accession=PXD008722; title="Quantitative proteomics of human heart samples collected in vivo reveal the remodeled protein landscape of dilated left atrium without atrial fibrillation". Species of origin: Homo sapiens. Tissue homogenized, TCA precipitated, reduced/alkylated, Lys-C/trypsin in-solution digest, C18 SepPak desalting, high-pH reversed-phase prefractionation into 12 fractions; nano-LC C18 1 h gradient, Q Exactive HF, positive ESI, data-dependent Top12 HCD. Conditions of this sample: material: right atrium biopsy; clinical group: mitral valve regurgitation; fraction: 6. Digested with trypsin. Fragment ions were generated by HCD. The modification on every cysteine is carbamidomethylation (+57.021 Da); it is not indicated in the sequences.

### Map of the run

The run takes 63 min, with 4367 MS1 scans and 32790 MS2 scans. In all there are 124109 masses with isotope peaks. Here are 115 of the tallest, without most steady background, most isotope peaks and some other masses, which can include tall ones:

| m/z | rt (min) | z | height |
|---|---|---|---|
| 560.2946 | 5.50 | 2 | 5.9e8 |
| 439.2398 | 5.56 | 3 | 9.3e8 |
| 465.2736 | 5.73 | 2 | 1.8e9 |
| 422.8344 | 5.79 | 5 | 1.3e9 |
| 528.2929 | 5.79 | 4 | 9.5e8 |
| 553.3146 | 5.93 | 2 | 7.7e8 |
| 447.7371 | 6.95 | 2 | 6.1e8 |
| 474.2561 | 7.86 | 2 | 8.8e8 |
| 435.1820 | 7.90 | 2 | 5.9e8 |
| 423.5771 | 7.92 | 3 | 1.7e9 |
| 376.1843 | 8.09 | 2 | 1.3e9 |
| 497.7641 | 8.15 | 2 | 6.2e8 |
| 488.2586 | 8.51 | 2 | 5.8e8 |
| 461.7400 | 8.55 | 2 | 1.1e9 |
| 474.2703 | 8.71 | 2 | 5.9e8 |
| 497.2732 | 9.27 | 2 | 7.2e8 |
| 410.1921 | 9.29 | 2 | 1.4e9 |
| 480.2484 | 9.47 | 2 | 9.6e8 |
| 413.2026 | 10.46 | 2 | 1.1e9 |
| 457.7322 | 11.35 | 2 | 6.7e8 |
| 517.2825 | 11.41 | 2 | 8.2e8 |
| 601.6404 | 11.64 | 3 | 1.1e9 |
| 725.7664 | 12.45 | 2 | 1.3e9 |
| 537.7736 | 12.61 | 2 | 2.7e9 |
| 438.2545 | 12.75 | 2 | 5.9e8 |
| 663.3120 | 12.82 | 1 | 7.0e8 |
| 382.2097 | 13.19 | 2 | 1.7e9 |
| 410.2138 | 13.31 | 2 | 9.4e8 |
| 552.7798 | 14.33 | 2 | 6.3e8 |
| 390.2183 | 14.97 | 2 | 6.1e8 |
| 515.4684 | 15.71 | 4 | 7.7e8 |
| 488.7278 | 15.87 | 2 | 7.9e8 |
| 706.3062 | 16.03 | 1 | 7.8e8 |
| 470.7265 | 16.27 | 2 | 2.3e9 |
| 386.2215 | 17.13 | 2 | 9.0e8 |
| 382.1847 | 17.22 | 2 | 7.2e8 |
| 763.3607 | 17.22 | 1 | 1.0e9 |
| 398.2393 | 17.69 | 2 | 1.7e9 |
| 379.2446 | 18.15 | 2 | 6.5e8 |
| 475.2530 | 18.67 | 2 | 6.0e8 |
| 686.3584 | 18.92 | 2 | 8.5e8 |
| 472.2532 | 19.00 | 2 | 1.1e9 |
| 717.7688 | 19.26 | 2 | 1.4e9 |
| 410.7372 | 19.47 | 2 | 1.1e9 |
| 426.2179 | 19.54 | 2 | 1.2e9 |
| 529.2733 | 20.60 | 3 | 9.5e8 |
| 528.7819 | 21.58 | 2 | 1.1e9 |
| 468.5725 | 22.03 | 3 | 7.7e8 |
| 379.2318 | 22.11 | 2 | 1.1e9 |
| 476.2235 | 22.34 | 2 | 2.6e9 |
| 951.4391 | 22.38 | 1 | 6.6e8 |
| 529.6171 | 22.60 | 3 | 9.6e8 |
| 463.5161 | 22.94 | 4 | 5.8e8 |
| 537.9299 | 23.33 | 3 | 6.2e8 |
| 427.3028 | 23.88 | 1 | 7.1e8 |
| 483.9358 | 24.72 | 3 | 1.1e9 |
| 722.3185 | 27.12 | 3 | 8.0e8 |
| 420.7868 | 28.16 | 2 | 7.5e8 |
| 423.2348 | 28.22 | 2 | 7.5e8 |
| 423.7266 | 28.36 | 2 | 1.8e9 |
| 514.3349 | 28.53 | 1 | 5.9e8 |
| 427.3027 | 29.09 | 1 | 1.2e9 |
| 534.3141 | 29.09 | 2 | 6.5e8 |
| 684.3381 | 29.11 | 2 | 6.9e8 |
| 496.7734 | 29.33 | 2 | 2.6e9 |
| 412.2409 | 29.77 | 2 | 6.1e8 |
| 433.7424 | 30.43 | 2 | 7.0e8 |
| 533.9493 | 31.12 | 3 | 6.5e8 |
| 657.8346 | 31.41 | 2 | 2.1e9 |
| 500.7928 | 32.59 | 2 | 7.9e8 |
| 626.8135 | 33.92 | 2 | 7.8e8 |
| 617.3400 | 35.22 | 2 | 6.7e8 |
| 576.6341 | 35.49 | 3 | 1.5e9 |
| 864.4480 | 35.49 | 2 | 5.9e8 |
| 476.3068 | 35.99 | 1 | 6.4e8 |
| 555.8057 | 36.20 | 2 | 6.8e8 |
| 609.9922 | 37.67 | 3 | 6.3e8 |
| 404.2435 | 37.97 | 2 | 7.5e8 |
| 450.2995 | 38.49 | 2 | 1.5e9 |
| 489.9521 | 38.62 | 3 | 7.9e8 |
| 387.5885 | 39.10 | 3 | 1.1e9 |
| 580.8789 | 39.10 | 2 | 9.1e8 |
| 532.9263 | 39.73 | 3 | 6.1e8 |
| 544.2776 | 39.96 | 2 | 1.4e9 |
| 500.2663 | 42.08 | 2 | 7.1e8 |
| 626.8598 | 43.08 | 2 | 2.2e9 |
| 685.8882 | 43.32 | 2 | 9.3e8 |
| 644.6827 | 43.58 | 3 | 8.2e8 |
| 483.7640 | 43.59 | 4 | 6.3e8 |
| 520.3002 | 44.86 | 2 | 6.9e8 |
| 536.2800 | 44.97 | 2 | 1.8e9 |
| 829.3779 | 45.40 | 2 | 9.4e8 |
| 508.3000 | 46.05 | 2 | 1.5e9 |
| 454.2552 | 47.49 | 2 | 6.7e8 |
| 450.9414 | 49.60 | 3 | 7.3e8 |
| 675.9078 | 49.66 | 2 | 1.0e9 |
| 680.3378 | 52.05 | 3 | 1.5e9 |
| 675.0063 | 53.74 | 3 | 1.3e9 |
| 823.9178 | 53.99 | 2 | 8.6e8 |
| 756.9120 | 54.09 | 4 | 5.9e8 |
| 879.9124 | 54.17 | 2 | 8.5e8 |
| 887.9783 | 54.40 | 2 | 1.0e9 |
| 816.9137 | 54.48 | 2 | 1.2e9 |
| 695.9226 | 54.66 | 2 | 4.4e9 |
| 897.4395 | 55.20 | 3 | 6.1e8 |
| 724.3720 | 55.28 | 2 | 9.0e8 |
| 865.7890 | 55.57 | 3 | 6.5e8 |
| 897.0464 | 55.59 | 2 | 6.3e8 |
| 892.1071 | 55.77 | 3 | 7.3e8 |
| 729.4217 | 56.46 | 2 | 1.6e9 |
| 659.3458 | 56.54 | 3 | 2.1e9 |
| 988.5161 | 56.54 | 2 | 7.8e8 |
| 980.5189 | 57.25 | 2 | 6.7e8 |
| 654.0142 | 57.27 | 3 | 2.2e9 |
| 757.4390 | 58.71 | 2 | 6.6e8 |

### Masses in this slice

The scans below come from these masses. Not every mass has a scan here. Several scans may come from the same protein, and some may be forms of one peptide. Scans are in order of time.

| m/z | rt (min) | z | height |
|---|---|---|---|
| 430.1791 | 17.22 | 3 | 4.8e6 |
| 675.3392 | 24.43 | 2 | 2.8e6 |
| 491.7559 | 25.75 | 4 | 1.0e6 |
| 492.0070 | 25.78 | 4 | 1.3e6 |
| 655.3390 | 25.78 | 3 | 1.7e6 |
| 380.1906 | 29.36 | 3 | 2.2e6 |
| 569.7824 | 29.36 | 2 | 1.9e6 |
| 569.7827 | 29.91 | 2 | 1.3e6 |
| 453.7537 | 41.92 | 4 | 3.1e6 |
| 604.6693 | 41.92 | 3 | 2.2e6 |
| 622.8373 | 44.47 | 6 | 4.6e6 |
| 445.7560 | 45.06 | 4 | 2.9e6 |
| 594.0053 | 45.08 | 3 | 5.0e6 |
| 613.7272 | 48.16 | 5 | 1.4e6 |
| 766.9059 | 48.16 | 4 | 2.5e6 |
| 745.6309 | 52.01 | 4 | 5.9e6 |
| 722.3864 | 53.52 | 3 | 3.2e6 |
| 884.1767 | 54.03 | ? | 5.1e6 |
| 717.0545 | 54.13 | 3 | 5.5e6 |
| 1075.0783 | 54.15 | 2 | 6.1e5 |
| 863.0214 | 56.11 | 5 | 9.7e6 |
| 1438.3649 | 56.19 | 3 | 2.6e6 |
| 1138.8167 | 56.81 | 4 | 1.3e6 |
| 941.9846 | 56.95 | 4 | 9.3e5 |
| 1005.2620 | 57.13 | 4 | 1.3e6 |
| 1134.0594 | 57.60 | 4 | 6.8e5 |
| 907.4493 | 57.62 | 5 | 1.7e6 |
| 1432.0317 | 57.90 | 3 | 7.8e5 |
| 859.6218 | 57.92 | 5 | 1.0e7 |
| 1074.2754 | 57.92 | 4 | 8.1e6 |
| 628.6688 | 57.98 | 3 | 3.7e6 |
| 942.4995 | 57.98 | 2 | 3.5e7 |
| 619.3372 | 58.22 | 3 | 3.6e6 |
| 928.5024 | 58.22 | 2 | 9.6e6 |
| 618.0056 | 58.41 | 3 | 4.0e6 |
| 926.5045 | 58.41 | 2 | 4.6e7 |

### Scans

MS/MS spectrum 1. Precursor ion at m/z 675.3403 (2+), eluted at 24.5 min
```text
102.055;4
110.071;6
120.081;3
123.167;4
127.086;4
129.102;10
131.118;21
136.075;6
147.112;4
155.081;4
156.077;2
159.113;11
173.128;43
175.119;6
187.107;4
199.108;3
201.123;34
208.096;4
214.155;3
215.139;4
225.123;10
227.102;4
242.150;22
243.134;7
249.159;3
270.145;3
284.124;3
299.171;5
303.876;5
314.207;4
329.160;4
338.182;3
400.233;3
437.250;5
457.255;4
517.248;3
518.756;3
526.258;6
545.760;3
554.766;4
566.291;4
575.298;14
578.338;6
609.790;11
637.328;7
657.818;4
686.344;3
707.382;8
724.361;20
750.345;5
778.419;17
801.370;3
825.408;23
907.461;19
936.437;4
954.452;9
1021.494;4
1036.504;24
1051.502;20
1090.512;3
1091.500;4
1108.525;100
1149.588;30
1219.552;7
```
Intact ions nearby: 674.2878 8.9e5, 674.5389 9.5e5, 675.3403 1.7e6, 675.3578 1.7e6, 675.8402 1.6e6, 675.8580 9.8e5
Shortlist:
  LQGPQ[Deamidated]TSAEVYR (0.99)
Protein: Glycerol-3-phosphate dehydrogenase 1-like protein (GPD1L, Q8N335)
Matched peaks: Imm-E (102.055) | internal GP-CO (127.086) | Imm-Y (136.075) | internal GP (155.081) | y1 (175.119) | internal PQ[Deamidated]-CO (199.108) | a2 (214.155) | b2-NH3 (225.123) | internal PQ[Deamidated] (227.102) | b2 (242.150) | internal GPQ[Deamidated] (284.124) | b3 (299.171) | y2 (338.182) | y3 (437.250) | y9-H2O++ (517.248) | y9++ (526.258) | y10-H2O++ (545.760) | y10++ (554.766) | y4 (566.291) | y11-H2O++ (609.790) | y5 (637.328) | y6 (724.361) | y7 (825.408) | y8-H2O (936.437) | y8 (954.452) | y9 (1051.502) | y10-H2O (1090.512) | y10-NH3 (1091.500) | y10 (1108.525) | y11-NH3 (1219.552)

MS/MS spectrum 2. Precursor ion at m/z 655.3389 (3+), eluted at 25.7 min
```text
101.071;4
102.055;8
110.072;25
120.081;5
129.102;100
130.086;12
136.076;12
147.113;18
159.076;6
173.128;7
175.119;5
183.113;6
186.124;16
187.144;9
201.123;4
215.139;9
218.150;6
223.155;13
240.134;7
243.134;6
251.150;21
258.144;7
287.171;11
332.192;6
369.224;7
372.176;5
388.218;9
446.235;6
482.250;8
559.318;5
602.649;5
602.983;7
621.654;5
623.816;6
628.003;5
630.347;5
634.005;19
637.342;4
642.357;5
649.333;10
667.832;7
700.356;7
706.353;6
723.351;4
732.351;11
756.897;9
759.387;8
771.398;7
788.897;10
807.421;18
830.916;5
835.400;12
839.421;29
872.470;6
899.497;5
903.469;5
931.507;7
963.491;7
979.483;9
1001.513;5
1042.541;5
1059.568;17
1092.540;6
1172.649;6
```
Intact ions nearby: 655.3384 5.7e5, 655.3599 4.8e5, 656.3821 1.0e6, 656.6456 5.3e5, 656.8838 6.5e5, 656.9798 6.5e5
Shortlist:
  TGKTIEELEKEM[Oxidation]LNGQK (0.99)
Protein: Glycerol-3-phosphate dehydrogenase 1-like protein (GPD1L, Q8N335)
Matched peaks: Imm-Q (101.071) | Imm-E (102.055) | y1-H2O (129.102) | y1-NH3 (130.086) | y1 (147.113) | b2 (159.076) | y2-NH3 (258.144) | b3 (287.171) | y3 (332.192) | internal IEE (372.176) | b4 (388.218) | y4 (446.235) | y8++ (482.250) | y5 (559.318) | y15+++ (602.649) | y15+++ M+1 (602.983) | y16+++ (621.654) | b6 (630.347) | p-CH4SO+++ (634.005) | y6-CH4SO (642.357) | p-H2O+++ (649.333) | y11++ (667.832) | y12-CH4SO++ (700.356) | y6 (706.353) | y12-H2O++ (723.351) | y12++ (732.351) | y13-CH4SO++ (756.897) | b7 (759.387) | y7-CH4SO (771.398) | y13++ (788.897) | y14-CH4SO++ (807.421) | y14-NH3++ (830.916) | y7 (835.400) | y14++ (839.421) | b8 (872.470) | y8-CH4SO (899.497) | y15++ (903.469) | y8 (963.491) | b9 (1001.513) | y9 (1092.540)

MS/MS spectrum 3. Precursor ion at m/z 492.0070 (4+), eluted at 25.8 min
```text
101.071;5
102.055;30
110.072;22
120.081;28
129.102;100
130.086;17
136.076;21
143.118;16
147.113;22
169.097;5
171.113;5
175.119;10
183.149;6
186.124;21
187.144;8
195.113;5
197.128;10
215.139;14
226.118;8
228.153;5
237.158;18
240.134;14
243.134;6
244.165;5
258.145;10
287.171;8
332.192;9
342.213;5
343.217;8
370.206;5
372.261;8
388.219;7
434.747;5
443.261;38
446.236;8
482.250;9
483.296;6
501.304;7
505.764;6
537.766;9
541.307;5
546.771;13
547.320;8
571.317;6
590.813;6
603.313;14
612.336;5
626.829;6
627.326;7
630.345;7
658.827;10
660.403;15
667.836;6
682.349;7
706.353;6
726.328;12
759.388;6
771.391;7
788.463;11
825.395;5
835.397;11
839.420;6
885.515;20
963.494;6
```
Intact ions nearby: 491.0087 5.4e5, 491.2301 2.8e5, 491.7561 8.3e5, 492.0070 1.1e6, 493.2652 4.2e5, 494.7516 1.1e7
Shortlist:
  TGKTIEELEKEM[Oxidation]LNGQK isolated at M+1 (0.99)
Protein: Glycerol-3-phosphate dehydrogenase 1-like protein (GPD1L, Q8N335)
Matched peaks: Imm-Q (101.071) | Imm-E (102.055) | y1-H2O (129.102) | y1-NH3 (130.086) | y1 (147.113) | y2-NH3 (258.145) | b3 (287.171) | y3 (332.192) | b4-H2O (370.206) | b4 (388.219) | y4 (446.236) | y8++ (482.250) | b5-H2O (483.296) | b5 (501.304) | y9-H2O++ (537.766) | y9++ (546.771) | y10-CH4SO++ (571.317) | y10++ (603.313) | b6-H2O (612.336) | b6 (630.345) | y11-H2O++ (658.827) | y11++ (667.836) | y6 (706.353) | b7 (759.388) | y7 (835.397) | y14++ (839.420) | y8 (963.494)

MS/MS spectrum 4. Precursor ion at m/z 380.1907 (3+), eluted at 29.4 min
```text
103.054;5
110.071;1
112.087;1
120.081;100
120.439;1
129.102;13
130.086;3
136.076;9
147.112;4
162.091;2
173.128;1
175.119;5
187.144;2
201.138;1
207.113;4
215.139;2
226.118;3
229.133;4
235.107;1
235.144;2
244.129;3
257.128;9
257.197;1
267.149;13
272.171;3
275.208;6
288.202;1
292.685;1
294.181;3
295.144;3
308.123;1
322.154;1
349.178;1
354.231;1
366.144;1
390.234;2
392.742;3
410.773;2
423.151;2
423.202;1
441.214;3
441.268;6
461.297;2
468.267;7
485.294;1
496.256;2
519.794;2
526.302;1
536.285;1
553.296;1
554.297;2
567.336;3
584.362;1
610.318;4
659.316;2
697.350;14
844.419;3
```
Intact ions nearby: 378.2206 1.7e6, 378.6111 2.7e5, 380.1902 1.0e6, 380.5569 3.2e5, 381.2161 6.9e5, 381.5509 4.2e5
Shortlist:
  FFFSGYDKK (0.99)
Protein: Carbonic anhydrase 4 (CA4, P22748)
Matched peaks: Imm-F (120.081) | y1-H2O (129.102) | y1-NH3 (130.086) | Imm-Y (136.076) | y1 (147.112) | internal FS-CO (207.113) | internal FS (235.107) | internal DK (244.129) | y2-H2O (257.197) | a2 (267.149) | y2 (275.208) | b2 (295.144) | internal SGY (308.123) | y6++ (349.178) | y3 (390.234) | internal SGYD (423.151) | y4 (553.296) | y5 (610.318) | y6 (697.350) | y7 (844.419)

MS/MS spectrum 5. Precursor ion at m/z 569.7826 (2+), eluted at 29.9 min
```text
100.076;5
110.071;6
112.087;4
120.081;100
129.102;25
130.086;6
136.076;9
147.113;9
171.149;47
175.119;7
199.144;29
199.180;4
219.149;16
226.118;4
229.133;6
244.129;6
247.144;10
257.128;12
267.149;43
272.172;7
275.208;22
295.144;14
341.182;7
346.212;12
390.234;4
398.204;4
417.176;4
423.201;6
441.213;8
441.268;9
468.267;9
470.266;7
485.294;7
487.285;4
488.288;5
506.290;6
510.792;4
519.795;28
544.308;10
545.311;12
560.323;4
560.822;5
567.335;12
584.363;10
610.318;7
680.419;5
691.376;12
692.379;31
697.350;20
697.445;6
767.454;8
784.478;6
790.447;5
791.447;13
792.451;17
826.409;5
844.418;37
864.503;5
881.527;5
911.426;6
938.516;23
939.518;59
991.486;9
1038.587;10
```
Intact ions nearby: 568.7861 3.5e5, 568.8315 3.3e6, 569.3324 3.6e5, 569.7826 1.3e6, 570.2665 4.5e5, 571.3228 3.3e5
The same neutral mass as scan 4, at another charge and at about the same time. Shared peaks include that scan's b2, y1, y2, y3, y5, y6 and y7.
Shortlist:
  FFFSGYDKK (0.99)
Protein: Carbonic anhydrase 4 (CA4, P22748)
Matched peaks: Imm-F (120.081) | y1-H2O (129.102) | y1-NH3 (130.086) | Imm-Y (136.076) | y1 (147.113) | a2 (267.149) | y2 (275.208) | b2 (295.144) | y3 (390.234) | y5 (610.318) | y6 (697.350) | y7-H2O (826.409) | y7 (844.418) | y8 (991.486)
Probable co-eluting peptide: VVFVFGPDKK/2 at m/z 568.33, with b2 (199.144) | b3 (346.212) | y4 (487.285) | y5 (544.308) | y6 (691.376) | y7 (790.447)

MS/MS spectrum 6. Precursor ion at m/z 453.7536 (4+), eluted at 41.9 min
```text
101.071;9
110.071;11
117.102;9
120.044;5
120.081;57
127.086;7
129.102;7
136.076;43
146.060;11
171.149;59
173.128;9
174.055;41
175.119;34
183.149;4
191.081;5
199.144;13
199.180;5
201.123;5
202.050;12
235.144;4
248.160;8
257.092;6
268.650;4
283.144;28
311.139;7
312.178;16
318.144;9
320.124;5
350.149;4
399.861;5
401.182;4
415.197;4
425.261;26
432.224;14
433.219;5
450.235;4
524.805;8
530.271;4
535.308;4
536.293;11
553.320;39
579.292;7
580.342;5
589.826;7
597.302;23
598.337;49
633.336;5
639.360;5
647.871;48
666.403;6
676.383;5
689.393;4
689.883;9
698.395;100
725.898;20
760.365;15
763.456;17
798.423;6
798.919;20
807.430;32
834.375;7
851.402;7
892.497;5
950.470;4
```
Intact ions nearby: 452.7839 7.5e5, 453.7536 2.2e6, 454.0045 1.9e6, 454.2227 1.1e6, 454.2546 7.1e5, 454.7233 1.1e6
Shortlist:
  VVW[Dioxidation]TVFREPIQLHR (0.90)
Protein: Carbonic anhydrase 4 (CA4, P22748)
Matched peaks: Imm-Q (101.071) | Imm-H (110.071) | Imm-F (120.081) | a2 (171.149) | internal TV-CO (173.128) | y1 (175.119) | b2 (199.144) | internal TV (201.123) | y4-NH3++ (268.650) | y2 (312.178) | internal VW[Dioxidation] (318.144) | internal W[Dioxidation]T (320.124) | y3 (425.261) | internal FRE (433.219) | y8++ (524.805) | internal FREP (530.271) | y4-H2O (535.308) | y4-NH3 (536.293) | y4 (553.320) | y9-NH3++ (589.826) | y9++ (598.337) | y10-NH3++ (639.360) | y10++ (647.871) | y5 (666.403) | y11-H2O++ (689.393) | y11-NH3++ (689.883) | y11++ (698.395) | y6 (763.456) | y12-H2O++ (798.423) | y12-NH3++ (798.919) | y12++ (807.430) | y7 (892.497)

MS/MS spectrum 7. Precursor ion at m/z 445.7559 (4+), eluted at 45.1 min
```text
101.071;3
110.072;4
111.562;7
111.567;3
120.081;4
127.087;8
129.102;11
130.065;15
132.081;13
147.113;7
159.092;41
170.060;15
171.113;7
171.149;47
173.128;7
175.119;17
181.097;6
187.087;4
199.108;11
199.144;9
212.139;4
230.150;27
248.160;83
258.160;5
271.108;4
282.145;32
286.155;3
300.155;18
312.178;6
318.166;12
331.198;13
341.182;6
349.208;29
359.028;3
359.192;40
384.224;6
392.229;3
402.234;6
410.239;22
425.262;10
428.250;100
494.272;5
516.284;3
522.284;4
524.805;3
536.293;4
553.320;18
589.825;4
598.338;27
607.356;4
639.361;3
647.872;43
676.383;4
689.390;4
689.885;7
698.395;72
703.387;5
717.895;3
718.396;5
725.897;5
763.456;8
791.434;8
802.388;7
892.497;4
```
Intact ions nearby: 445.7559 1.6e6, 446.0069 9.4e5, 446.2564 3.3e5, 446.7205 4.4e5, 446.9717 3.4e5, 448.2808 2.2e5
Relative to scan 6, the neutral mass is about 31.99 Da lighter. The peaks in common include that scan's y3, y4, y6, y7, y8++, y9++, y10++ and y11++. Moved by the same mass, divided by the ion's charge: that scan's y12++ to 791.434.
Shortlist:
  VVWTVFREPIQLHR (0.99)
Protein: Carbonic anhydrase 4 (CA4, P22748)
Matched peaks: Imm-Q (101.071) | Imm-H (110.072) | Imm-F (120.081) | Imm-W (159.092) | a2 (171.149) | y1 (175.119) | b2 (199.144) | y2 (312.178) | y3 (425.262) | y8++ (524.805) | y4-NH3 (536.293) | y4 (553.320) | y9-NH3++ (589.825) | y9++ (598.338) | y10-NH3++ (639.361) | y10++ (647.872) | y11-H2O++ (689.390) | y11-NH3++ (689.885) | y11++ (698.395) | y6 (763.456) | y12++ (791.434) | y7 (892.497)

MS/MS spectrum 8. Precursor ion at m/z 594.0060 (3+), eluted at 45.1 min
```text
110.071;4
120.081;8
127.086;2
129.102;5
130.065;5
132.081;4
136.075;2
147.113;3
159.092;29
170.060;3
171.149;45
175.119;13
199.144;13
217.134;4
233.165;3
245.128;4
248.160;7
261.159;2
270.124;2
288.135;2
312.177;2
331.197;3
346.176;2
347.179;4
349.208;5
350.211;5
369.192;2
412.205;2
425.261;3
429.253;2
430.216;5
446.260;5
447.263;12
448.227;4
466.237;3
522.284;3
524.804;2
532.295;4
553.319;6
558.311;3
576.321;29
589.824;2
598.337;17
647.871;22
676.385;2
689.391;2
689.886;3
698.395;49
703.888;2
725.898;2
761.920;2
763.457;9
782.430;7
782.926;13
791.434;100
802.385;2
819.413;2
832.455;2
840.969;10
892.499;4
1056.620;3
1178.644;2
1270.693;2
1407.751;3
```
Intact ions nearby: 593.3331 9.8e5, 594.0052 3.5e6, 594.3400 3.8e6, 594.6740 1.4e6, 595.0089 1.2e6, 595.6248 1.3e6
The same neutral mass as scan 7, in a different charge state and at about the same time. The peaks in common include scan 7's y4, y6, y7, y8++, y9++, y10++, y11++ and y12++.
Shortlist:
  VVWTVFREPIQLHR (0.99)
Protein: Carbonic anhydrase 4 (CA4, P22748)
Matched peaks: Imm-H (110.071) | Imm-F (120.081) | Imm-W (159.092) | a2 (171.149) | y1 (175.119) | b2 (199.144) | internal WT-H2O (270.124) | internal WT (288.135) | y2 (312.177) | y3 (425.261) | y8++ (524.804) | y4 (553.319) | y9-NH3++ (589.824) | y9++ (598.337) | y10++ (647.871) | y11-H2O++ (689.391) | y11-NH3++ (689.886) | y11++ (698.395) | y6 (763.457) | y12-H2O++ (782.430) | y12-NH3++ (782.926) | y12++ (791.434) | y13-NH3++ (832.455) | y13++ (840.969) | y7 (892.499) | y9-NH3 (1178.644)

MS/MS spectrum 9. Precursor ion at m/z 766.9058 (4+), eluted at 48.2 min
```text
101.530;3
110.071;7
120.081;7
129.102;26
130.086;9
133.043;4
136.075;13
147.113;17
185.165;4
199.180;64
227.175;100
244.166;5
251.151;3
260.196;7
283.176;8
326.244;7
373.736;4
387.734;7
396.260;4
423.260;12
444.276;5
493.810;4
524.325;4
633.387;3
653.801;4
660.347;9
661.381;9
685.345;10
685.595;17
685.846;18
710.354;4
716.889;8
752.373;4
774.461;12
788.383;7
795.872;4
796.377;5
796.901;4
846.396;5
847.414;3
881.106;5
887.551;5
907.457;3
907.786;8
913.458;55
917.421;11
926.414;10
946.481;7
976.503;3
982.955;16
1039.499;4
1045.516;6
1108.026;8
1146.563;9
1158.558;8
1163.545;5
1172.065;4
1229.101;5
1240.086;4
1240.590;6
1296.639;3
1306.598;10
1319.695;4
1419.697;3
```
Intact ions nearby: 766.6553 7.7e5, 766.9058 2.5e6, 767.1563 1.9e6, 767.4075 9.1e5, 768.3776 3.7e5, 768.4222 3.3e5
Shortlist:
  LLVPGKIQHILCTGNLCTKESYDYLK isolated at M+1 (0.99)
Protein: Vacuolar protein sorting-associated protein 29 (VPS29, Q9UBQ0)
Matched peaks: Imm-H (110.071) | y1-H2O (129.102) | y1-NH3 (130.086) | Imm-C(cam) (133.043) | Imm-Y (136.075) | y1 (147.113) | a2 (199.180) | b2 (227.175) | internal HI (251.151) | y2 (260.196) | internal PGK (283.176) | b3 (326.244) | internal PGKI (396.260) | y3 (423.260) | b9++ (493.810) | y10++ (653.801) | internal PGKIQH (661.381) | y23++++ (685.345) | y23++++ M+1 (685.595) | y23++++ M+2 (685.846) | y6 (788.383) | y13++ (795.872) | y13++ M+1 (796.377) | y14++ (846.396) | y23+++ (913.458) | y7 (917.421) | y15++ (926.414) | y24+++ (946.481) | y16++ (982.955) | y17++ (1039.499) | y8 (1045.516) | y18++ (1108.026) | y9 (1146.563) | y19-NH3++ (1163.545) | y19++ (1172.065) | y10 (1306.598) | y11 (1419.697)

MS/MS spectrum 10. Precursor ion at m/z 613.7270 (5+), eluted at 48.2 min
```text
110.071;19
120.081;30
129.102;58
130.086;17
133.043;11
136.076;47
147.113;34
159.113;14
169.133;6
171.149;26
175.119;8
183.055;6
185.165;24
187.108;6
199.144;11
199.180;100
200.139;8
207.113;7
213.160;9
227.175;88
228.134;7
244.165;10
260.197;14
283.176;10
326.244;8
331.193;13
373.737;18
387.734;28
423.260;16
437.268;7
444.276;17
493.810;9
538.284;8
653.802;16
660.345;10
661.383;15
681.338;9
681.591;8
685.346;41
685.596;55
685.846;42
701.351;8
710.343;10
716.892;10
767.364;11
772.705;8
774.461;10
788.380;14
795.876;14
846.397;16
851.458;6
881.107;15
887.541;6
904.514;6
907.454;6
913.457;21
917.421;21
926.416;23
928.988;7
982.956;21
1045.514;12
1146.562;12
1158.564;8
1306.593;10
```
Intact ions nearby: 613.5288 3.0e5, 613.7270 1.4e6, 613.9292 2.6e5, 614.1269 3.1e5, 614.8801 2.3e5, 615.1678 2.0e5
Shortlist:
  LLVPGKIQHILCTGNLCTKESYDYLK isolated at M+1 (0.99)
Protein: Vacuolar protein sorting-associated protein 29 (VPS29, Q9UBQ0)
Matched peaks: Imm-H (110.071) | y1-H2O (129.102) | y1-NH3 (130.086) | Imm-C(cam) (133.043) | Imm-Y (136.076) | y1 (147.113) | internal LV-CO (185.165) | a2 (199.180) | internal NL-CO (200.139) | internal LV (213.160) | b2 (227.175) | internal NL (228.134) | y2 (260.197) | internal PGK (283.176) | b3 (326.244) | y3 (423.260) | b9++ (493.810) | y4 (538.284) | y10++ (653.802) | y5 (701.351) | y11++ (710.343) | y12++ (767.364) | y6 (788.380) | y13++ (795.876) | y14++ (846.397) | y23+++ (913.457) | y7 (917.421) | y15++ (926.416) | y16++ (982.956) | y8 (1045.514) | y9 (1146.562) | y10 (1306.593)

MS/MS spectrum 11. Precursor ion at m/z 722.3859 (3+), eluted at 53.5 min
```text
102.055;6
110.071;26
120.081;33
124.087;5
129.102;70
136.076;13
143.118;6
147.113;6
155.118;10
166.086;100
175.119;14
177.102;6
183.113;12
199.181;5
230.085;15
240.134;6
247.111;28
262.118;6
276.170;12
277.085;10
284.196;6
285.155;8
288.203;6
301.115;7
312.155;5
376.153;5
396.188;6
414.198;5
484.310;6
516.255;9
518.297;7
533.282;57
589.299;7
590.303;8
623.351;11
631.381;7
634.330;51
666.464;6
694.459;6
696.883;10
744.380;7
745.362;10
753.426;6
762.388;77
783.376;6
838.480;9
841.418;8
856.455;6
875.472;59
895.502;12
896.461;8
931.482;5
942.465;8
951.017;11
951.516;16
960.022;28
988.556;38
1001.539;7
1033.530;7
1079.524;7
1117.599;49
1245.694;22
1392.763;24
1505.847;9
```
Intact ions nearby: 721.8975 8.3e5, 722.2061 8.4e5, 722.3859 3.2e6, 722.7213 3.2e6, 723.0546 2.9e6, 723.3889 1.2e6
Shortlist:
  VM[Oxidation]ENGLLFKELLQTPNFR (0.99)
Protein: Glycerol-3-phosphate dehydrogenase 1-like protein (GPD1L, Q8N335)
Matched peaks: Imm-E (102.055) | Imm-F (120.081) | y1 (175.119) | b2-CH4SO (183.113) | b2 (247.111) | internal NF (262.118) | internal FK (276.170) | internal M[Oxidation]E (277.085) | internal GLL (284.196) | internal NGL (285.155) | internal ENG (301.115) | b3-CH4SO (312.155) | b3 (376.153) | internal ENGL (414.198) | internal KELL (484.310) | y4-NH3 (516.255) | internal LFKE (518.297) | y4 (533.282) | b10++ (589.299) | y10++ (623.351) | y5 (634.330) | y11++ (696.883) | y6-H2O (744.380) | y6-NH3 (745.362) | y12++ (753.426) | y6 (762.388) | y14++ (838.480) | b15-H2O++ (856.455) | y7 (875.472) | y15++ (895.502) | y16-H2O++ (951.017) | y16-NH3++ (951.516) | y16++ (960.022) | y8 (988.556) | y17-CH4SO++ (1001.539) | y17++ (1033.530) | y9 (1117.599) | y10 (1245.694) | y11 (1392.763) | y12 (1505.847)

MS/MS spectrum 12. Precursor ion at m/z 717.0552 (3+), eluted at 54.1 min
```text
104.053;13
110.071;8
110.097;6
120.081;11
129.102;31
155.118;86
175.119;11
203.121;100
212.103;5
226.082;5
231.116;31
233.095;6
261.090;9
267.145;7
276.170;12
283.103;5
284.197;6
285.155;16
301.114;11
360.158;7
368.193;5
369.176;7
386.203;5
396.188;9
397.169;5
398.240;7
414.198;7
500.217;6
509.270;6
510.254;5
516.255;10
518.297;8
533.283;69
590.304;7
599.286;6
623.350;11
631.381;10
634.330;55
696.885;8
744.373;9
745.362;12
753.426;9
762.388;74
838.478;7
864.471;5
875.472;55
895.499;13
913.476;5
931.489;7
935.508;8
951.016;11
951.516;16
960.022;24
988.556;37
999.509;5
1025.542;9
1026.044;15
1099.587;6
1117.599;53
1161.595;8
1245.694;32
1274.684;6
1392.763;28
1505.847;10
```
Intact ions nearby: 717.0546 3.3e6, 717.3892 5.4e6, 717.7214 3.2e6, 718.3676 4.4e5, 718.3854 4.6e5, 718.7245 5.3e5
Compared with scan 11, the neutral mass is about 15.99 Da lighter. Shared peaks include scan 11's y10++, y11, y11++, y12, y12++, y14++, y15++ and y16++. Shifted by that mass, divided by the ion's charge: that scan's b2 to 231.116, b3 to 360.158, y17++ to 1025.542.
Shortlist:
  VMENGLLFKELLQTPNFR (0.99)
Protein: Glycerol-3-phosphate dehydrogenase 1-like protein (GPD1L, Q8N335)
Matched peaks: Imm-M (104.053) | Imm-F (120.081) | y1 (175.119) | a2 (203.121) | internal PN (212.103) | b2 (231.116) | internal ME-CO (233.095) | internal ME (261.090) | y4++ (267.145) | internal FK (276.170) | internal ENG-H2O (283.103) | internal GLL (284.197) | internal NGL (285.155) | internal ENG (301.114) | b3 (360.158) | internal NGLL (398.240) | internal ENGL (414.198) | y4-NH3 (516.255) | internal LFKE (518.297) | y4 (533.283) | y10++ (623.350) | y5 (634.330) | y11++ (696.885) | y6-H2O (744.373) | y6-NH3 (745.362) | y12++ (753.426) | y6 (762.388) | y14++ (838.478) | y7 (875.472) | y15++ (895.499) | y16-H2O++ (951.016) | y16-NH3++ (951.516) | y16++ (960.022) | y8 (988.556) | y17++ (1025.542) | y17++ M+1 (1026.044) | y9-H2O (1099.587) | y9 (1117.599) | b10 (1161.595) | y10 (1245.694) | b11 (1274.684) | y11 (1392.763) | y12 (1505.847)

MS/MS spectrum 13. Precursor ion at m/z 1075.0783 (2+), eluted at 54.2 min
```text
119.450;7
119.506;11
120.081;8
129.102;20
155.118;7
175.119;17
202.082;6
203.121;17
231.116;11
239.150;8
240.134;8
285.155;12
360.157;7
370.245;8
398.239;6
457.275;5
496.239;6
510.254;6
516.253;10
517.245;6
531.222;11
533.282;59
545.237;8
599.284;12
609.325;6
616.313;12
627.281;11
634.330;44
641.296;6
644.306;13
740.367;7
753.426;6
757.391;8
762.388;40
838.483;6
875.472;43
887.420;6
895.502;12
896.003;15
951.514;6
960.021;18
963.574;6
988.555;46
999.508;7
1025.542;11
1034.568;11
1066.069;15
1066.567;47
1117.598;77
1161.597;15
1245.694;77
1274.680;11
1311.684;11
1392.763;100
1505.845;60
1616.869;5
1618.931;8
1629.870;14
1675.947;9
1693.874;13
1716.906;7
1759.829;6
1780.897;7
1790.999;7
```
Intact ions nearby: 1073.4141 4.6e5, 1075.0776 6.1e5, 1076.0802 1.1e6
Same neutral mass as scan 12, at another charge and at about the same time. The peaks in common include that scan's y10, y11, y12, y12++, y14++, y15++, y16++ and y17++.
Shortlist:
  VMENGLLFKELLQTPNFR (0.99)
Protein: Glycerol-3-phosphate dehydrogenase 1-like protein (GPD1L, Q8N335)
Matched peaks: Imm-F (120.081) | y1 (175.119) | a2 (203.121) | b2 (231.116) | internal NGL (285.155) | b3 (360.157) | internal NGLL (398.239) | y4-NH3 (516.253) | b5 (531.222) | y4 (533.282) | a6 (616.313) | b6-NH3 (627.281) | y5 (634.330) | b6 (644.306) | b7-NH3 (740.367) | y12++ (753.426) | b7 (757.391) | y6 (762.388) | y14++ (838.483) | y7 (875.472) | y15++ (895.502) | y15++ M+1 (896.003) | y16-NH3++ (951.514) | y16++ (960.021) | y8 (988.555) | y17++ (1025.542) | p-H2O++ (1066.069) | p-NH3++ (1066.567) | y9 (1117.598) | b10 (1161.597) | y10 (1245.694) | b11 (1274.680) | y11 (1392.763) | y12 (1505.845) | b14 (1616.869) | y13 (1618.931) | y14 (1675.947)

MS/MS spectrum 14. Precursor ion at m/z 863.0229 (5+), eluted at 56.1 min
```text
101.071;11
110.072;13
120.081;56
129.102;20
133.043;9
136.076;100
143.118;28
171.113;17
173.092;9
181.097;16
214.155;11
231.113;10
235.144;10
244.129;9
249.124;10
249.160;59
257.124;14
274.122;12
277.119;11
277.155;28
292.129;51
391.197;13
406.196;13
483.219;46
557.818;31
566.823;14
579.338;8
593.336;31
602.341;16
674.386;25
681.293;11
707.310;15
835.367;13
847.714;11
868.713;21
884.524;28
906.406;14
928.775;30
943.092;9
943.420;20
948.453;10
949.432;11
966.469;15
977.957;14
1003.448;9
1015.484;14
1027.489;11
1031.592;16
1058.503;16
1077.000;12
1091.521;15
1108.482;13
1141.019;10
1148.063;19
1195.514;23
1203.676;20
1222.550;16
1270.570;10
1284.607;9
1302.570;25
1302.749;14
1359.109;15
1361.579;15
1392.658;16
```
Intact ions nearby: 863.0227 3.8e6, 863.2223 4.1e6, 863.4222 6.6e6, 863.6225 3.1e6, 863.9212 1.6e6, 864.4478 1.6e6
Shortlist:
  GLLDKFPLFTAVYQICYESRPVQEM[Oxidation]LSCLQSHPEHT isolated at M+1 (0.95)
Protein: Glycerol-3-phosphate dehydrogenase 1-like protein (GPD1L, Q8N335)
Matched peaks: Imm-Q (101.071) | Imm-H (110.072) | Imm-F (120.081) | Imm-C(cam) (133.043) | Imm-Y (136.076) | a2 (143.118) | b2 (171.113) | internal TA (173.092) | internal FT-H2O (231.113) | internal DK (244.129) | internal FT (249.124) | y2 (257.124) | internal IC (274.122) | internal YQ (292.129) | internal DKF (391.197) | y4 (483.219) | b10-H2O++ (557.818) | b10++ (566.823) | b11-H2O++ (593.336) | b11++ (602.341) | b6 (674.386) | y6 (707.310) | y7 (835.367) | y21+++ (868.713) | b8 (884.524) | y15++ (906.406) | y8 (948.453) | y24+++ (1003.448) | b9 (1031.592) | y9 (1108.482) | y19++ (1141.019) | y10 (1195.514) | b11 (1203.676) | y20++ (1222.550) | y21-CH4SO++ (1270.570) | y21++ (1302.570) | b12 (1302.749) | y22++ (1359.109)

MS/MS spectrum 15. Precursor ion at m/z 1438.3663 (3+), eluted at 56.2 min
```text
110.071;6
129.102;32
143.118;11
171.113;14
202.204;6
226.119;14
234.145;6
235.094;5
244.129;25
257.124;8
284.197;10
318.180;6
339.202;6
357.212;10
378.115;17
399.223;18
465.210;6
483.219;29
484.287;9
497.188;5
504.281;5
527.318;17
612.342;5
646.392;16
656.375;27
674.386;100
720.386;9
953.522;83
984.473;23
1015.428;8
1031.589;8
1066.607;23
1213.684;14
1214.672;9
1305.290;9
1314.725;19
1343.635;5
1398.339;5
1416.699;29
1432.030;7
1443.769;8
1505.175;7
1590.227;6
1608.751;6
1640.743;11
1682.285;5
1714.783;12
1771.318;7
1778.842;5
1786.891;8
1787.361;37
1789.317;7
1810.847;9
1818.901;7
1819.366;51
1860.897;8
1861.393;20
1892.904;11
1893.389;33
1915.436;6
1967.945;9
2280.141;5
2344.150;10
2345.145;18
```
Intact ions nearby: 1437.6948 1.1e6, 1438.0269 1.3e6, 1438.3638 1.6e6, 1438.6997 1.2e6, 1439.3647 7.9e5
Shortlist:
  GLLDKFPLFTAVYQ[Deamidated]ICYESRPVQEM[Oxidation]LSCLQSHPEHT isolated at M+2 (0.30)
  GLLDKFPLFTAVYQICYESRPVQ[Deamidated]EM[Oxidation]LSCLQSHPEHT isolated at M+2 (0.30)
  GLLDKFPLFTAVYQICYESRPVQEM[Oxidation]LSCLQ[Deamidated]SHPEHT isolated at M+2 (0.20)
Protein: Glycerol-3-phosphate dehydrogenase 1-like protein (GPD1L, Q8N335)
Matched peaks (top candidate): Imm-H (110.071) | a2 (143.118) | b2 (171.113) | y2 (257.124) | b3 (284.197) | internal LDK (357.212) | b4 (399.223) | y4-H2O (465.210) | y4 (483.219) | internal LDKF (504.281) | b5 (527.318) | a6 (646.392) | b6-H2O (656.375) | b6 (674.386) | b9 (1031.589) | y24++ (1505.175) | y26++ (1590.227) | y27++ (1640.743)

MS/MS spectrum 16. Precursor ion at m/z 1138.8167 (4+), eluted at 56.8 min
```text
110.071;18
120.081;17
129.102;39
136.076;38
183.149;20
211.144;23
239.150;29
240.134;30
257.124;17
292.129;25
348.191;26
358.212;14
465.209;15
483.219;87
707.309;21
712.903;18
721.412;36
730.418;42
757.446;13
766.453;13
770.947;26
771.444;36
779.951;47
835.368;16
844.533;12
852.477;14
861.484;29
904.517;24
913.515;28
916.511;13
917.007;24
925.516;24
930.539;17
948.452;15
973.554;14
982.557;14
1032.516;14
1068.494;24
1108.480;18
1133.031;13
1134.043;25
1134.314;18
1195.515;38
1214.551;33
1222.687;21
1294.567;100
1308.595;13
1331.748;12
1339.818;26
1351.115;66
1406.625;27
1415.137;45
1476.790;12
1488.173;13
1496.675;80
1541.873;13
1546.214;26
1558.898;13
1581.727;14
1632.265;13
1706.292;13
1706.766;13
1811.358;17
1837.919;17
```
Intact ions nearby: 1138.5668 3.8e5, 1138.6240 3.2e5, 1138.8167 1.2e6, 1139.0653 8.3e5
Shortlist:
  QKGLLDKFPLFTAVYQICYESRPVQEMLSCLQSHPEHT isolated at M+2 (0.99)
Protein: Glycerol-3-phosphate dehydrogenase 1-like protein (GPD1L, Q8N335)
Matched peaks: Imm-H (110.071) | b2-H2O++ (120.081) | Imm-Y (136.076) | internal PL-CO (183.149) | internal PL (211.144) | b2-H2O (239.150) | b2-NH3 (240.134) | y2 (257.124) | internal YQ (292.129) | internal FPL (358.212) | y4-H2O (465.209) | y4 (483.219) | y6 (707.309) | b13-H2O++ (721.412) | b13++ (730.418) | b7-NH3 (766.453) | b14-H2O++ (770.947) | b14-NH3++ (771.444) | b14++ (779.951) | y7 (835.368) | b15-H2O++ (852.477) | b15++ (861.484) | b8-NH3 (913.515) | b16-H2O++ (916.511) | b16-NH3++ (917.007) | b16++ (925.516) | b8 (930.539) | y8 (948.452) | y18++ (1068.494) | y9 (1108.480) | y19++ (1133.031) | p-NH3++++ (1134.043) | y10 (1195.515) | y20++ (1214.551) | y21++ (1294.567) | y11 (1308.595) | y22++ (1351.115) | y23-NH3++ (1406.625) | y23++ (1415.137) | y24-NH3++ (1488.173) | y24++ (1496.675) | b14-NH3 (1541.873) | y25++ (1546.214) | b14 (1558.898) | y26++ (1581.727) | y27++ (1632.265)

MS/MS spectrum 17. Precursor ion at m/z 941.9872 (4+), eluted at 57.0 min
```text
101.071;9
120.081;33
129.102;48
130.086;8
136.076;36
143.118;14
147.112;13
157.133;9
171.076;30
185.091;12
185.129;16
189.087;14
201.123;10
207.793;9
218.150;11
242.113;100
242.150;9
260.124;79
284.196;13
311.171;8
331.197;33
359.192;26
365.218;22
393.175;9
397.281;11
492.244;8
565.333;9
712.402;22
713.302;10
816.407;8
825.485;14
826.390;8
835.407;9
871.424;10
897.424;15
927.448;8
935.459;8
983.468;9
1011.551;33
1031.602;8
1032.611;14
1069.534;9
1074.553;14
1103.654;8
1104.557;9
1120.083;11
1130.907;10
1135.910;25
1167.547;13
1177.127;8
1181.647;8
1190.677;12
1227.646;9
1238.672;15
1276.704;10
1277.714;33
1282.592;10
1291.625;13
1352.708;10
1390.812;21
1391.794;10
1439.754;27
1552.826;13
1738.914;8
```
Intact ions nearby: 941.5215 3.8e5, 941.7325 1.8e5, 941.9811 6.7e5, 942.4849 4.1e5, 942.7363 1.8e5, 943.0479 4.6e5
Shortlist:
  TSAVPSPCGKYYTLNGSKLWISNGGLADIFTVFAK isolated at M+2 (0.75)
  TSAVPSPCGKYYTLN[Deamidated]GSKLWISNGGLADIFTVFAK isolated at M+1 (0.10)
Protein: Very long-chain specific acyl-CoA dehydrogenase, mitochondrial (ACADVL, P49748)
Matched peaks (top candidate): Imm-F (120.081) | y1-H2O (129.102) | y1-NH3 (130.086) | Imm-Y (136.076) | y1 (147.112) | internal LA-CO (157.133) | b2-H2O (171.076) | internal PS (185.091) | internal LA (185.129) | b2 (189.087) | y2-NH3 (201.123) | y2 (218.150) | b3-H2O (242.113) | internal GLA (242.150) | b3 (260.124) | a4 (331.197) | b4 (359.192) | y3 (365.218) | internal YTLN (492.244) | y5 (565.333) | y6 (712.402) | y7 (825.485) | y9 (1011.551) | y11 (1181.647) | y12 (1238.672) | b24++ (1291.625) | y13 (1352.708) | y14 (1439.754) | y15 (1552.826) | y16 (1738.914)

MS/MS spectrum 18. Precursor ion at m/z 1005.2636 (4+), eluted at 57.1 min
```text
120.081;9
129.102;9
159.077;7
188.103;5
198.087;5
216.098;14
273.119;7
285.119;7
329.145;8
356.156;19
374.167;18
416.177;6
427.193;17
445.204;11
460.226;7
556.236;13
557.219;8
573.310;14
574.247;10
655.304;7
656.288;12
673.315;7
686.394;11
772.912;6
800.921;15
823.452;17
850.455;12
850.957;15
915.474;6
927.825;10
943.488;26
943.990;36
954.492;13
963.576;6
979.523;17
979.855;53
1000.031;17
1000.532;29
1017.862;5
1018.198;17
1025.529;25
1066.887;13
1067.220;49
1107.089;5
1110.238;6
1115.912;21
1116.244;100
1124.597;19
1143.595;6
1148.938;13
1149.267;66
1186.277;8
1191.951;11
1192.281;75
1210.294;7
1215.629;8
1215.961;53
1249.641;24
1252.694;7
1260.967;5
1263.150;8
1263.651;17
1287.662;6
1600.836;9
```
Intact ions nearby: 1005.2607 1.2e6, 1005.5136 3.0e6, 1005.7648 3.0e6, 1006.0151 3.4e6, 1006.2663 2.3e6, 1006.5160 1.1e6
Shortlist:
  ASNTAEVFFDGVRVPSENVLGEVGSGFKVAMHILNNGR (0.99)
Protein: Very long-chain specific acyl-CoA dehydrogenase, mitochondrial (ACADVL, P49748)
Matched peaks: Imm-F (120.081) | b2 (159.077) | internal NT-CO (188.103) | internal NT-H2O (198.087) | internal NT (216.098) | b3 (273.119) | b4-H2O (356.156) | b4 (374.167) | internal NTAE (416.177) | b5-H2O (427.193) | b5 (445.204) | y4 (460.226) | b6-H2O (556.236) | b6-NH3 (557.219) | y5 (573.310) | b6 (574.247) | b7-H2O (655.304) | b7-NH3 (656.288) | b7 (673.315) | y6 (686.394) | y15++ (800.921) | y7 (823.452) | y16++ (850.455) | y16++ M+1 (850.957) | y18++ (943.488) | y18++ M+1 (943.990) | y8 (954.492) | y28+++ (979.523) | y28+++ M+1 (979.855) | y19++ (1000.031) | y19++ M+1 (1000.532) | y29+++ (1017.862) | y29+++ M+1 (1018.198) | y9 (1025.529) | y30+++ (1066.887) | y31+++ (1115.912) | y10 (1124.597) | y32+++ (1148.938) | y33+++ (1191.951) | y34+++ (1215.629) | y11 (1252.694) | y24++ (1263.150) | y24++ M+1 (1263.651) | y15 (1600.836)

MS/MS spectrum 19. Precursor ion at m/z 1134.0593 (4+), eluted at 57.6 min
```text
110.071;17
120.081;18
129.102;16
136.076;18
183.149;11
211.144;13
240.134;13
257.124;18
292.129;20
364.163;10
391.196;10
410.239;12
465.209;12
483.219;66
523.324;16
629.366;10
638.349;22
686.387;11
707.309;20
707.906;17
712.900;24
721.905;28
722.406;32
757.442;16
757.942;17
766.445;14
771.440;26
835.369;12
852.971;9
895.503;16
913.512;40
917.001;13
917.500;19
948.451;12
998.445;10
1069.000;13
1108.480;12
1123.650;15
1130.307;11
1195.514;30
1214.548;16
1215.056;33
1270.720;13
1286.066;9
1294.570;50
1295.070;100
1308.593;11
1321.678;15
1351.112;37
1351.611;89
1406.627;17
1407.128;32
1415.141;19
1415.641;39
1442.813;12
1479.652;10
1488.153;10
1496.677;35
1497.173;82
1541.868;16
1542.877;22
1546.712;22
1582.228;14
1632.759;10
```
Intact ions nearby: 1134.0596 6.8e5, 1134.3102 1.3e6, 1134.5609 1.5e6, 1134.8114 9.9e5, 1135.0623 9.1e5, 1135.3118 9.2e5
Shortlist:
  [Gln->pyro-Glu]-QKGLLDKFPLFTAVYQICYESRPVQEMLSCLQSHPEHT (0.99)
Protein: Glycerol-3-phosphate dehydrogenase 1-like protein (GPD1L, Q8N335)
Matched peaks: Imm-H (110.071) | Imm-F (120.081) | Imm-Y (136.076) | internal PL-CO (183.149) | internal PL (211.144) | b2 (240.134) | y2 (257.124) | internal YQ (292.129) | internal HPE (364.163) | internal DKF (391.196) | b4 (410.239) | y4-H2O (465.209) | y4 (483.219) | b5 (523.324) | internal PLFTAV (629.366) | b6 (638.349) | b12++ (686.387) | y6 (707.309) | b13-H2O++ (712.900) | b13++ (721.905) | b13++ M+1 (722.406) | b7 (766.445) | b14++ (771.440) | y7 (835.369) | b15++ (852.971) | b8-H2O (895.503) | b8 (913.512) | b16++ (917.001) | b16++ M+1 (917.500) | y8 (948.451) | y9 (1108.480) | b10 (1123.650) | y10 (1195.514) | y20++ (1214.548) | y20++ M+1 (1215.056) | b11 (1270.720) | y21-NH3++ (1286.066) | y21++ (1294.570) | y21++ M+1 (1295.070) | y11 (1308.593) | y22++ (1351.112) | y22++ M+1 (1351.611) | y23-NH3++ (1406.627) | y23-NH3++ M+1 (1407.128) | y23++ (1415.141) | y23++ M+1 (1415.641) | b13 (1442.813) | y24-NH3++ (1488.153) | y24++ (1496.677) | y24++ M+1 (1497.173) | b14 (1541.868) | b14 M+1 (1542.877)

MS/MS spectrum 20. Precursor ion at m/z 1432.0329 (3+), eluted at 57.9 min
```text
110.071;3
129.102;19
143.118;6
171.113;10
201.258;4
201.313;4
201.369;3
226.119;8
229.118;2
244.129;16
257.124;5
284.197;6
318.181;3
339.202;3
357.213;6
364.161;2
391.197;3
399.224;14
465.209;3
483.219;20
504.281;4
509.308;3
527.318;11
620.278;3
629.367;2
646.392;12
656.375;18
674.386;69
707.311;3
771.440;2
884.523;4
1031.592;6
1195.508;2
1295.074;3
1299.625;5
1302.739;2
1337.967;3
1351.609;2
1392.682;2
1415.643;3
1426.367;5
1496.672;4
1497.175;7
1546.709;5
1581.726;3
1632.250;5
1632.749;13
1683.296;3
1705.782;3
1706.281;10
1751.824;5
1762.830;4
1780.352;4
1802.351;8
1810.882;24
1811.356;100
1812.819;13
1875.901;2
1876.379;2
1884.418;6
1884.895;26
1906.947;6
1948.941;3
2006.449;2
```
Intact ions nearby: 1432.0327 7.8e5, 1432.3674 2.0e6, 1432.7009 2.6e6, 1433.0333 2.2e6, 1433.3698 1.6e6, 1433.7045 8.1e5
Against scan 19, the neutral mass is about 239.13 Da lighter. The peaks in common include that scan's y2, y4, y6, y10 and y24++. Moved by the same mass: scan 19's b4 to 171.113 (b2 here), b5 to 284.197 (b3 here), b6 to 399.224 (b4 here), b7 to 527.318 (b5 here), b8 to 674.386 (b6 here).
Shortlist:
  GLLDKFPLFTAVYQICYESRPVQEMLSCLQSHPEHT (0.90)
Protein: Glycerol-3-phosphate dehydrogenase 1-like protein (GPD1L, Q8N335)
Matched peaks: Imm-H (110.071) | a2 (143.118) | b2 (171.113) | internal LD (229.118) | internal DK (244.129) | y2 (257.124) | b3 (284.197) | internal LDK (357.213) | internal HPE (364.161) | internal DKF (391.197) | b4 (399.224) | y4-H2O (465.209) | y4 (483.219) | internal LDKF (504.281) | b5-H2O (509.308) | b5 (527.318) | y5 (620.278) | internal PLFTAV (629.367) | a6 (646.392) | b6-H2O (656.375) | b6 (674.386) | y6 (707.311) | b7 (771.440) | b8 (884.523) | b9 (1031.592) | y10 (1195.508) | b12 (1302.739) | p-NH3+++ (1426.367) | y24++ (1496.672) | y24++ M+1 (1497.175) | y26++ (1581.726) | y27++ (1632.250) | y27++ M+1 (1632.749) | y28++ (1705.782) | y28++ M+1 (1706.281) | y30-NH3++ (1802.351)

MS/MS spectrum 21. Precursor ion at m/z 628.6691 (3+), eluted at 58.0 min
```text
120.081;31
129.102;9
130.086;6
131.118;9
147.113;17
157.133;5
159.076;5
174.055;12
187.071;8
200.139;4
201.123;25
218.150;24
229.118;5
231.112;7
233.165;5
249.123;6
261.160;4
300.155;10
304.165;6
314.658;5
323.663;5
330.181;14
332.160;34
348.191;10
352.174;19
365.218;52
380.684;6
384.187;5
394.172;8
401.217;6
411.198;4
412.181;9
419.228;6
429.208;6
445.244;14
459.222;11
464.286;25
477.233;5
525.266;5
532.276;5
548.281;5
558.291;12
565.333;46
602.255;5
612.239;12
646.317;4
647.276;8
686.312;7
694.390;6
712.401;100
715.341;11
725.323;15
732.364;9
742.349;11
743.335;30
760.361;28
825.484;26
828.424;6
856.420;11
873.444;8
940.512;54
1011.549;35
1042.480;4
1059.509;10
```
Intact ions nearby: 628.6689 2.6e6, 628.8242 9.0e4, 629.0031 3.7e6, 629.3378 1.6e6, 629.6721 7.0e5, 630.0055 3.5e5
Shortlist:
  LW[Dioxidation]ISNGGLADIFTVFAK (0.90)
Protein: Very long-chain specific acyl-CoA dehydrogenase, mitochondrial (ACADVL, P49748)
Matched peaks: Imm-F (120.081) | y1-H2O (129.102) | y1-NH3 (130.086) | y1 (147.113) | internal AD-CO (159.076) | internal AD (187.071) | y2-H2O (200.139) | y2-NH3 (201.123) | y2 (218.150) | internal DI (229.118) | internal FT-H2O (231.112) | internal IF-CO (233.165) | internal FT (249.123) | internal IF (261.160) | internal LAD (300.155) | a2 (304.165) | b2 (332.160) | y3-NH3 (348.191) | y3 (365.218) | internal TVFA (419.228) | b3 (445.244) | y4 (464.286) | internal DIFT (477.233) | b4 (532.276) | y5 (565.333) | b5 (646.317) | b6-NH3 (686.312) | y6-H2O (694.390) | y6 (712.401) | a7 (732.364) | b7-H2O (742.349) | b7-NH3 (743.335) | b7 (760.361) | y7 (825.484) | b8-NH3 (856.420) | b8 (873.444) | y8 (940.512) | y9 (1011.549) | b10-NH3 (1042.480) | b10 (1059.509)

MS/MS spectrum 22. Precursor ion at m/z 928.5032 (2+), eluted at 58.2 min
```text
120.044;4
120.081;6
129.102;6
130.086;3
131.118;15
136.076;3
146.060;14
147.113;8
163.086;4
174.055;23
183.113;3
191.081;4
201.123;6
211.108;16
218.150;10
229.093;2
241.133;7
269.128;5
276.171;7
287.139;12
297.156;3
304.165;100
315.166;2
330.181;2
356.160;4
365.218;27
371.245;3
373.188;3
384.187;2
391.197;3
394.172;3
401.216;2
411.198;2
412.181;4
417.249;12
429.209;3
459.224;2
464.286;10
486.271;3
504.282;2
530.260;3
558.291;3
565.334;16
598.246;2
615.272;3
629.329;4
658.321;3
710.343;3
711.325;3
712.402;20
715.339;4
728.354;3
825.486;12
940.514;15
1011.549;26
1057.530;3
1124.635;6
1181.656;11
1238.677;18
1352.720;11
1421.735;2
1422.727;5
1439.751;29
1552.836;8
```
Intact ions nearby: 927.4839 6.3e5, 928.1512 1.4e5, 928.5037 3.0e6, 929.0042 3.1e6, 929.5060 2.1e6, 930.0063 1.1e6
Relative to scan 21, this peptide measures about 27.99 Da lighter. The peaks in common include that scan's y2, y3, y4, y5, y6, y7, y8 and y9. Shifted by that mass: that scan's b2 to 304.165, b3 to 417.249, b4 to 504.282.
Shortlist:
  LW[Trp->Kynurenin]ISNGGLADIFTVFAK (0.85)
Protein: Very long-chain specific acyl-CoA dehydrogenase, mitochondrial (ACADVL, P49748)
Matched peaks: Imm-F (120.081) | y1-H2O (129.102) | y1-NH3 (130.086) | y1 (147.113) | y2-NH3 (201.123) | y2 (218.150) | internal NGG (229.093) | a2 (276.171) | internal ISN-H2O (297.156) | b2 (304.165) | internal ISN (315.166) | y3 (365.218) | internal W[Trp->Kynurenin]IS-H2O (373.188) | internal W[Trp->Kynurenin]IS (391.197) | b3 (417.249) | y4 (464.286) | b4-H2O (486.271) | b4 (504.282) | y5 (565.334) | b6-NH3 (658.321) | y6 (712.402) | b7-NH3 (715.339) | y7 (825.486) | y8 (940.514) | y9 (1011.549) | y10 (1124.635) | y11 (1181.656) | y12 (1238.677) | y13 (1352.720) | y14-H2O (1421.735) | y14-NH3 (1422.727) | y14 (1439.751) | y15 (1552.836)

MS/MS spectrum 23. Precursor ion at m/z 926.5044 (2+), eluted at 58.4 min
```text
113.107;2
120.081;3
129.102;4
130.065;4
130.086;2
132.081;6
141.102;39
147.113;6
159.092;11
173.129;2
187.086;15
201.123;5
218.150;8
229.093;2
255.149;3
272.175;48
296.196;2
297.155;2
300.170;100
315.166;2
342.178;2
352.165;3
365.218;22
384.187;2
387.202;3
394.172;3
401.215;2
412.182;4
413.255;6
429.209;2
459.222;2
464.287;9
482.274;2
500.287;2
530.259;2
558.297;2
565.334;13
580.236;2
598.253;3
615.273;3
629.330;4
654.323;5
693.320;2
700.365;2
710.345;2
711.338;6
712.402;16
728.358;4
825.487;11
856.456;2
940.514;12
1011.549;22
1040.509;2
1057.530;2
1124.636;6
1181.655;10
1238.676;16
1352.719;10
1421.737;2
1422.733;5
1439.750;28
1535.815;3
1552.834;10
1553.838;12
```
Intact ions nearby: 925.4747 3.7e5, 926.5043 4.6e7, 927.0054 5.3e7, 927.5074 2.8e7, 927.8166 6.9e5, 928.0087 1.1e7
Relative to scan 22, the neutral mass is about 4.00 Da lighter. Shared peaks include that scan's y8, y9, y10, y11, y12, y13, y14 and y15. Shifted by that mass: that scan's b2 to 300.170, b3 to 413.255, b4 to 500.287.
Shortlist:
  LWISNGGLADIFTVFAK (0.99)
Protein: Very long-chain specific acyl-CoA dehydrogenase, mitochondrial (ACADVL, P49748)
Matched peaks: Imm-F (120.081) | y1-H2O (129.102) | y1-NH3 (130.086) | y1 (147.113) | Imm-W (159.092) | y2-NH3 (201.123) | y2 (218.150) | internal NGG (229.093) | a2 (272.175) | internal ISN-H2O (297.155) | b2 (300.170) | internal ISN (315.166) | internal NGGL (342.178) | y3 (365.218) | internal WIS (387.202) | b3 (413.255) | y4 (464.287) | b4-H2O (482.274) | b4 (500.287) | y5 (565.334) | b6-NH3 (654.323) | y6 (712.402) | y7 (825.487) | y8 (940.514) | y9 (1011.549) | y10 (1124.636) | y11 (1181.655) | y12 (1238.676) | y13 (1352.719) | y14-H2O (1421.737) | y14-NH3 (1422.733) | y14 (1439.750) | y15-NH3 (1535.815) | y15 (1552.834) | y15 M+1 (1553.838)

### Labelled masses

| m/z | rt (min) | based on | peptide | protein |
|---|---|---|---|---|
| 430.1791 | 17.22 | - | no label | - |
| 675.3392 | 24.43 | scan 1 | LQGPQ[Deamidated]TSAEVYR | GPD1L |
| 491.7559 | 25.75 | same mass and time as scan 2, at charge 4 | TGKTIEELEKEM[Oxidation]LNGQK | GPD1L |
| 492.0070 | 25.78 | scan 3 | TGKTIEELEKEM[Oxidation]LNGQK isolated at M+1 | GPD1L |
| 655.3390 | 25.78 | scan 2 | TGKTIEELEKEM[Oxidation]LNGQK | GPD1L |
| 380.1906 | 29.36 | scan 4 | FFFSGYDKK | CA4 |
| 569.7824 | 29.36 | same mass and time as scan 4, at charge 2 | FFFSGYDKK | CA4 |
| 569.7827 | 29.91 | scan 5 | FFFSGYDKK | CA4 |
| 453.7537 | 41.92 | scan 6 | VVW[Dioxidation]TVFREPIQLHR | CA4 |
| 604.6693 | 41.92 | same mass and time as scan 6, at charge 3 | VVW[Dioxidation]TVFREPIQLHR | CA4 |
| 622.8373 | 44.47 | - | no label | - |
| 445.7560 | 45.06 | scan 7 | VVWTVFREPIQLHR | CA4 |
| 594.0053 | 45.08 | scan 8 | VVWTVFREPIQLHR | CA4 |
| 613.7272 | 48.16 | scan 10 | LLVPGKIQHILCTGNLCTKESYDYLK isolated at M+1 | VPS29 |
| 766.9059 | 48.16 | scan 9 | LLVPGKIQHILCTGNLCTKESYDYLK isolated at M+1 | VPS29 |
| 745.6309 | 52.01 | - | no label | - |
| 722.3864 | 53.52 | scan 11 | VM[Oxidation]ENGLLFKELLQTPNFR | GPD1L |
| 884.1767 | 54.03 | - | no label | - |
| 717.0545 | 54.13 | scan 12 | VMENGLLFKELLQTPNFR | GPD1L |
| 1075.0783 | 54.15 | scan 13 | VMENGLLFKELLQTPNFR | GPD1L |
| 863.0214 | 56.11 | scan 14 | GLLDKFPLFTAVYQICYESRPVQEM[Oxidation]LSCLQSHPEHT isolated at M+1 | GPD1L |
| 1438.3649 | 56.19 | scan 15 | GLLDKFPLFTAVYQ[Deamidated]ICYESRPVQEM[Oxidation]LSCLQSHPEHT isolated at M+2 (uncertain) | GPD1L |
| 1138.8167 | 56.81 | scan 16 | QKGLLDKFPLFTAVYQICYESRPVQEMLSCLQSHPEHT isolated at M+2 | GPD1L |
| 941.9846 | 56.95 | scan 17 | TSAVPSPCGKYYTLNGSKLWISNGGLADIFTVFAK isolated at M+2 (uncertain) | ACADVL |
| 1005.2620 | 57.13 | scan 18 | ASNTAEVFFDGVRVPSENVLGEVGSGFKVAMHILNNGR | ACADVL |
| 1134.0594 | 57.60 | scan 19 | [Gln->pyro-Glu]-QKGLLDKFPLFTAVYQICYESRPVQEMLSCLQSHPEHT | GPD1L |
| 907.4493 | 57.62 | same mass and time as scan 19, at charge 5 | [Gln->pyro-Glu]-QKGLLDKFPLFTAVYQICYESRPVQEMLSCLQSHPEHT | GPD1L |
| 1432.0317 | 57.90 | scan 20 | GLLDKFPLFTAVYQICYESRPVQEMLSCLQSHPEHT | GPD1L |
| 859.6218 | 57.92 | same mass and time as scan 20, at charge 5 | GLLDKFPLFTAVYQICYESRPVQEMLSCLQSHPEHT | GPD1L |
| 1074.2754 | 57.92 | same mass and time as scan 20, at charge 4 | GLLDKFPLFTAVYQICYESRPVQEMLSCLQSHPEHT | GPD1L |
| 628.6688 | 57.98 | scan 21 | LW[Dioxidation]ISNGGLADIFTVFAK | ACADVL |
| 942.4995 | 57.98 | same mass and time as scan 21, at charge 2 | LW[Dioxidation]ISNGGLADIFTVFAK | ACADVL |
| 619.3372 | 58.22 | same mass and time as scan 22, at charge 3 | LW[Trp->Kynurenin]ISNGGLADIFTVFAK | ACADVL |
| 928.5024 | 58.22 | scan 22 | LW[Trp->Kynurenin]ISNGGLADIFTVFAK | ACADVL |
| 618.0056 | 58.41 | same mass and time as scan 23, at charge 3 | LWISNGGLADIFTVFAK | ACADVL |
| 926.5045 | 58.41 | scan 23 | LWISNGGLADIFTVFAK | ACADVL |

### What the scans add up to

- Scans 1, 2, 3, 11, 12, 13, 14, 15, 16, 19 and 20: 5 peptides of Glycerol-3-phosphate dehydrogenase 1-like protein (GPD1L, Q8N335). These scans cover residues 172-189, 282-310 and 314-351 of its 351 residues.
- Scans 4, 5, 6, 7 and 8: 2 peptides of Carbonic anhydrase 4 (CA4, P22748). These scans cover residues 70-78 and 233-246 of its 312 residues.
- Scans 17, 18, 21, 22 and 23: 3 peptides of Very long-chain specific acyl-CoA dehydrogenase, mitochondrial (ACADVL, P49748). These scans cover residues 230-264 and 304-341 of its 655 residues.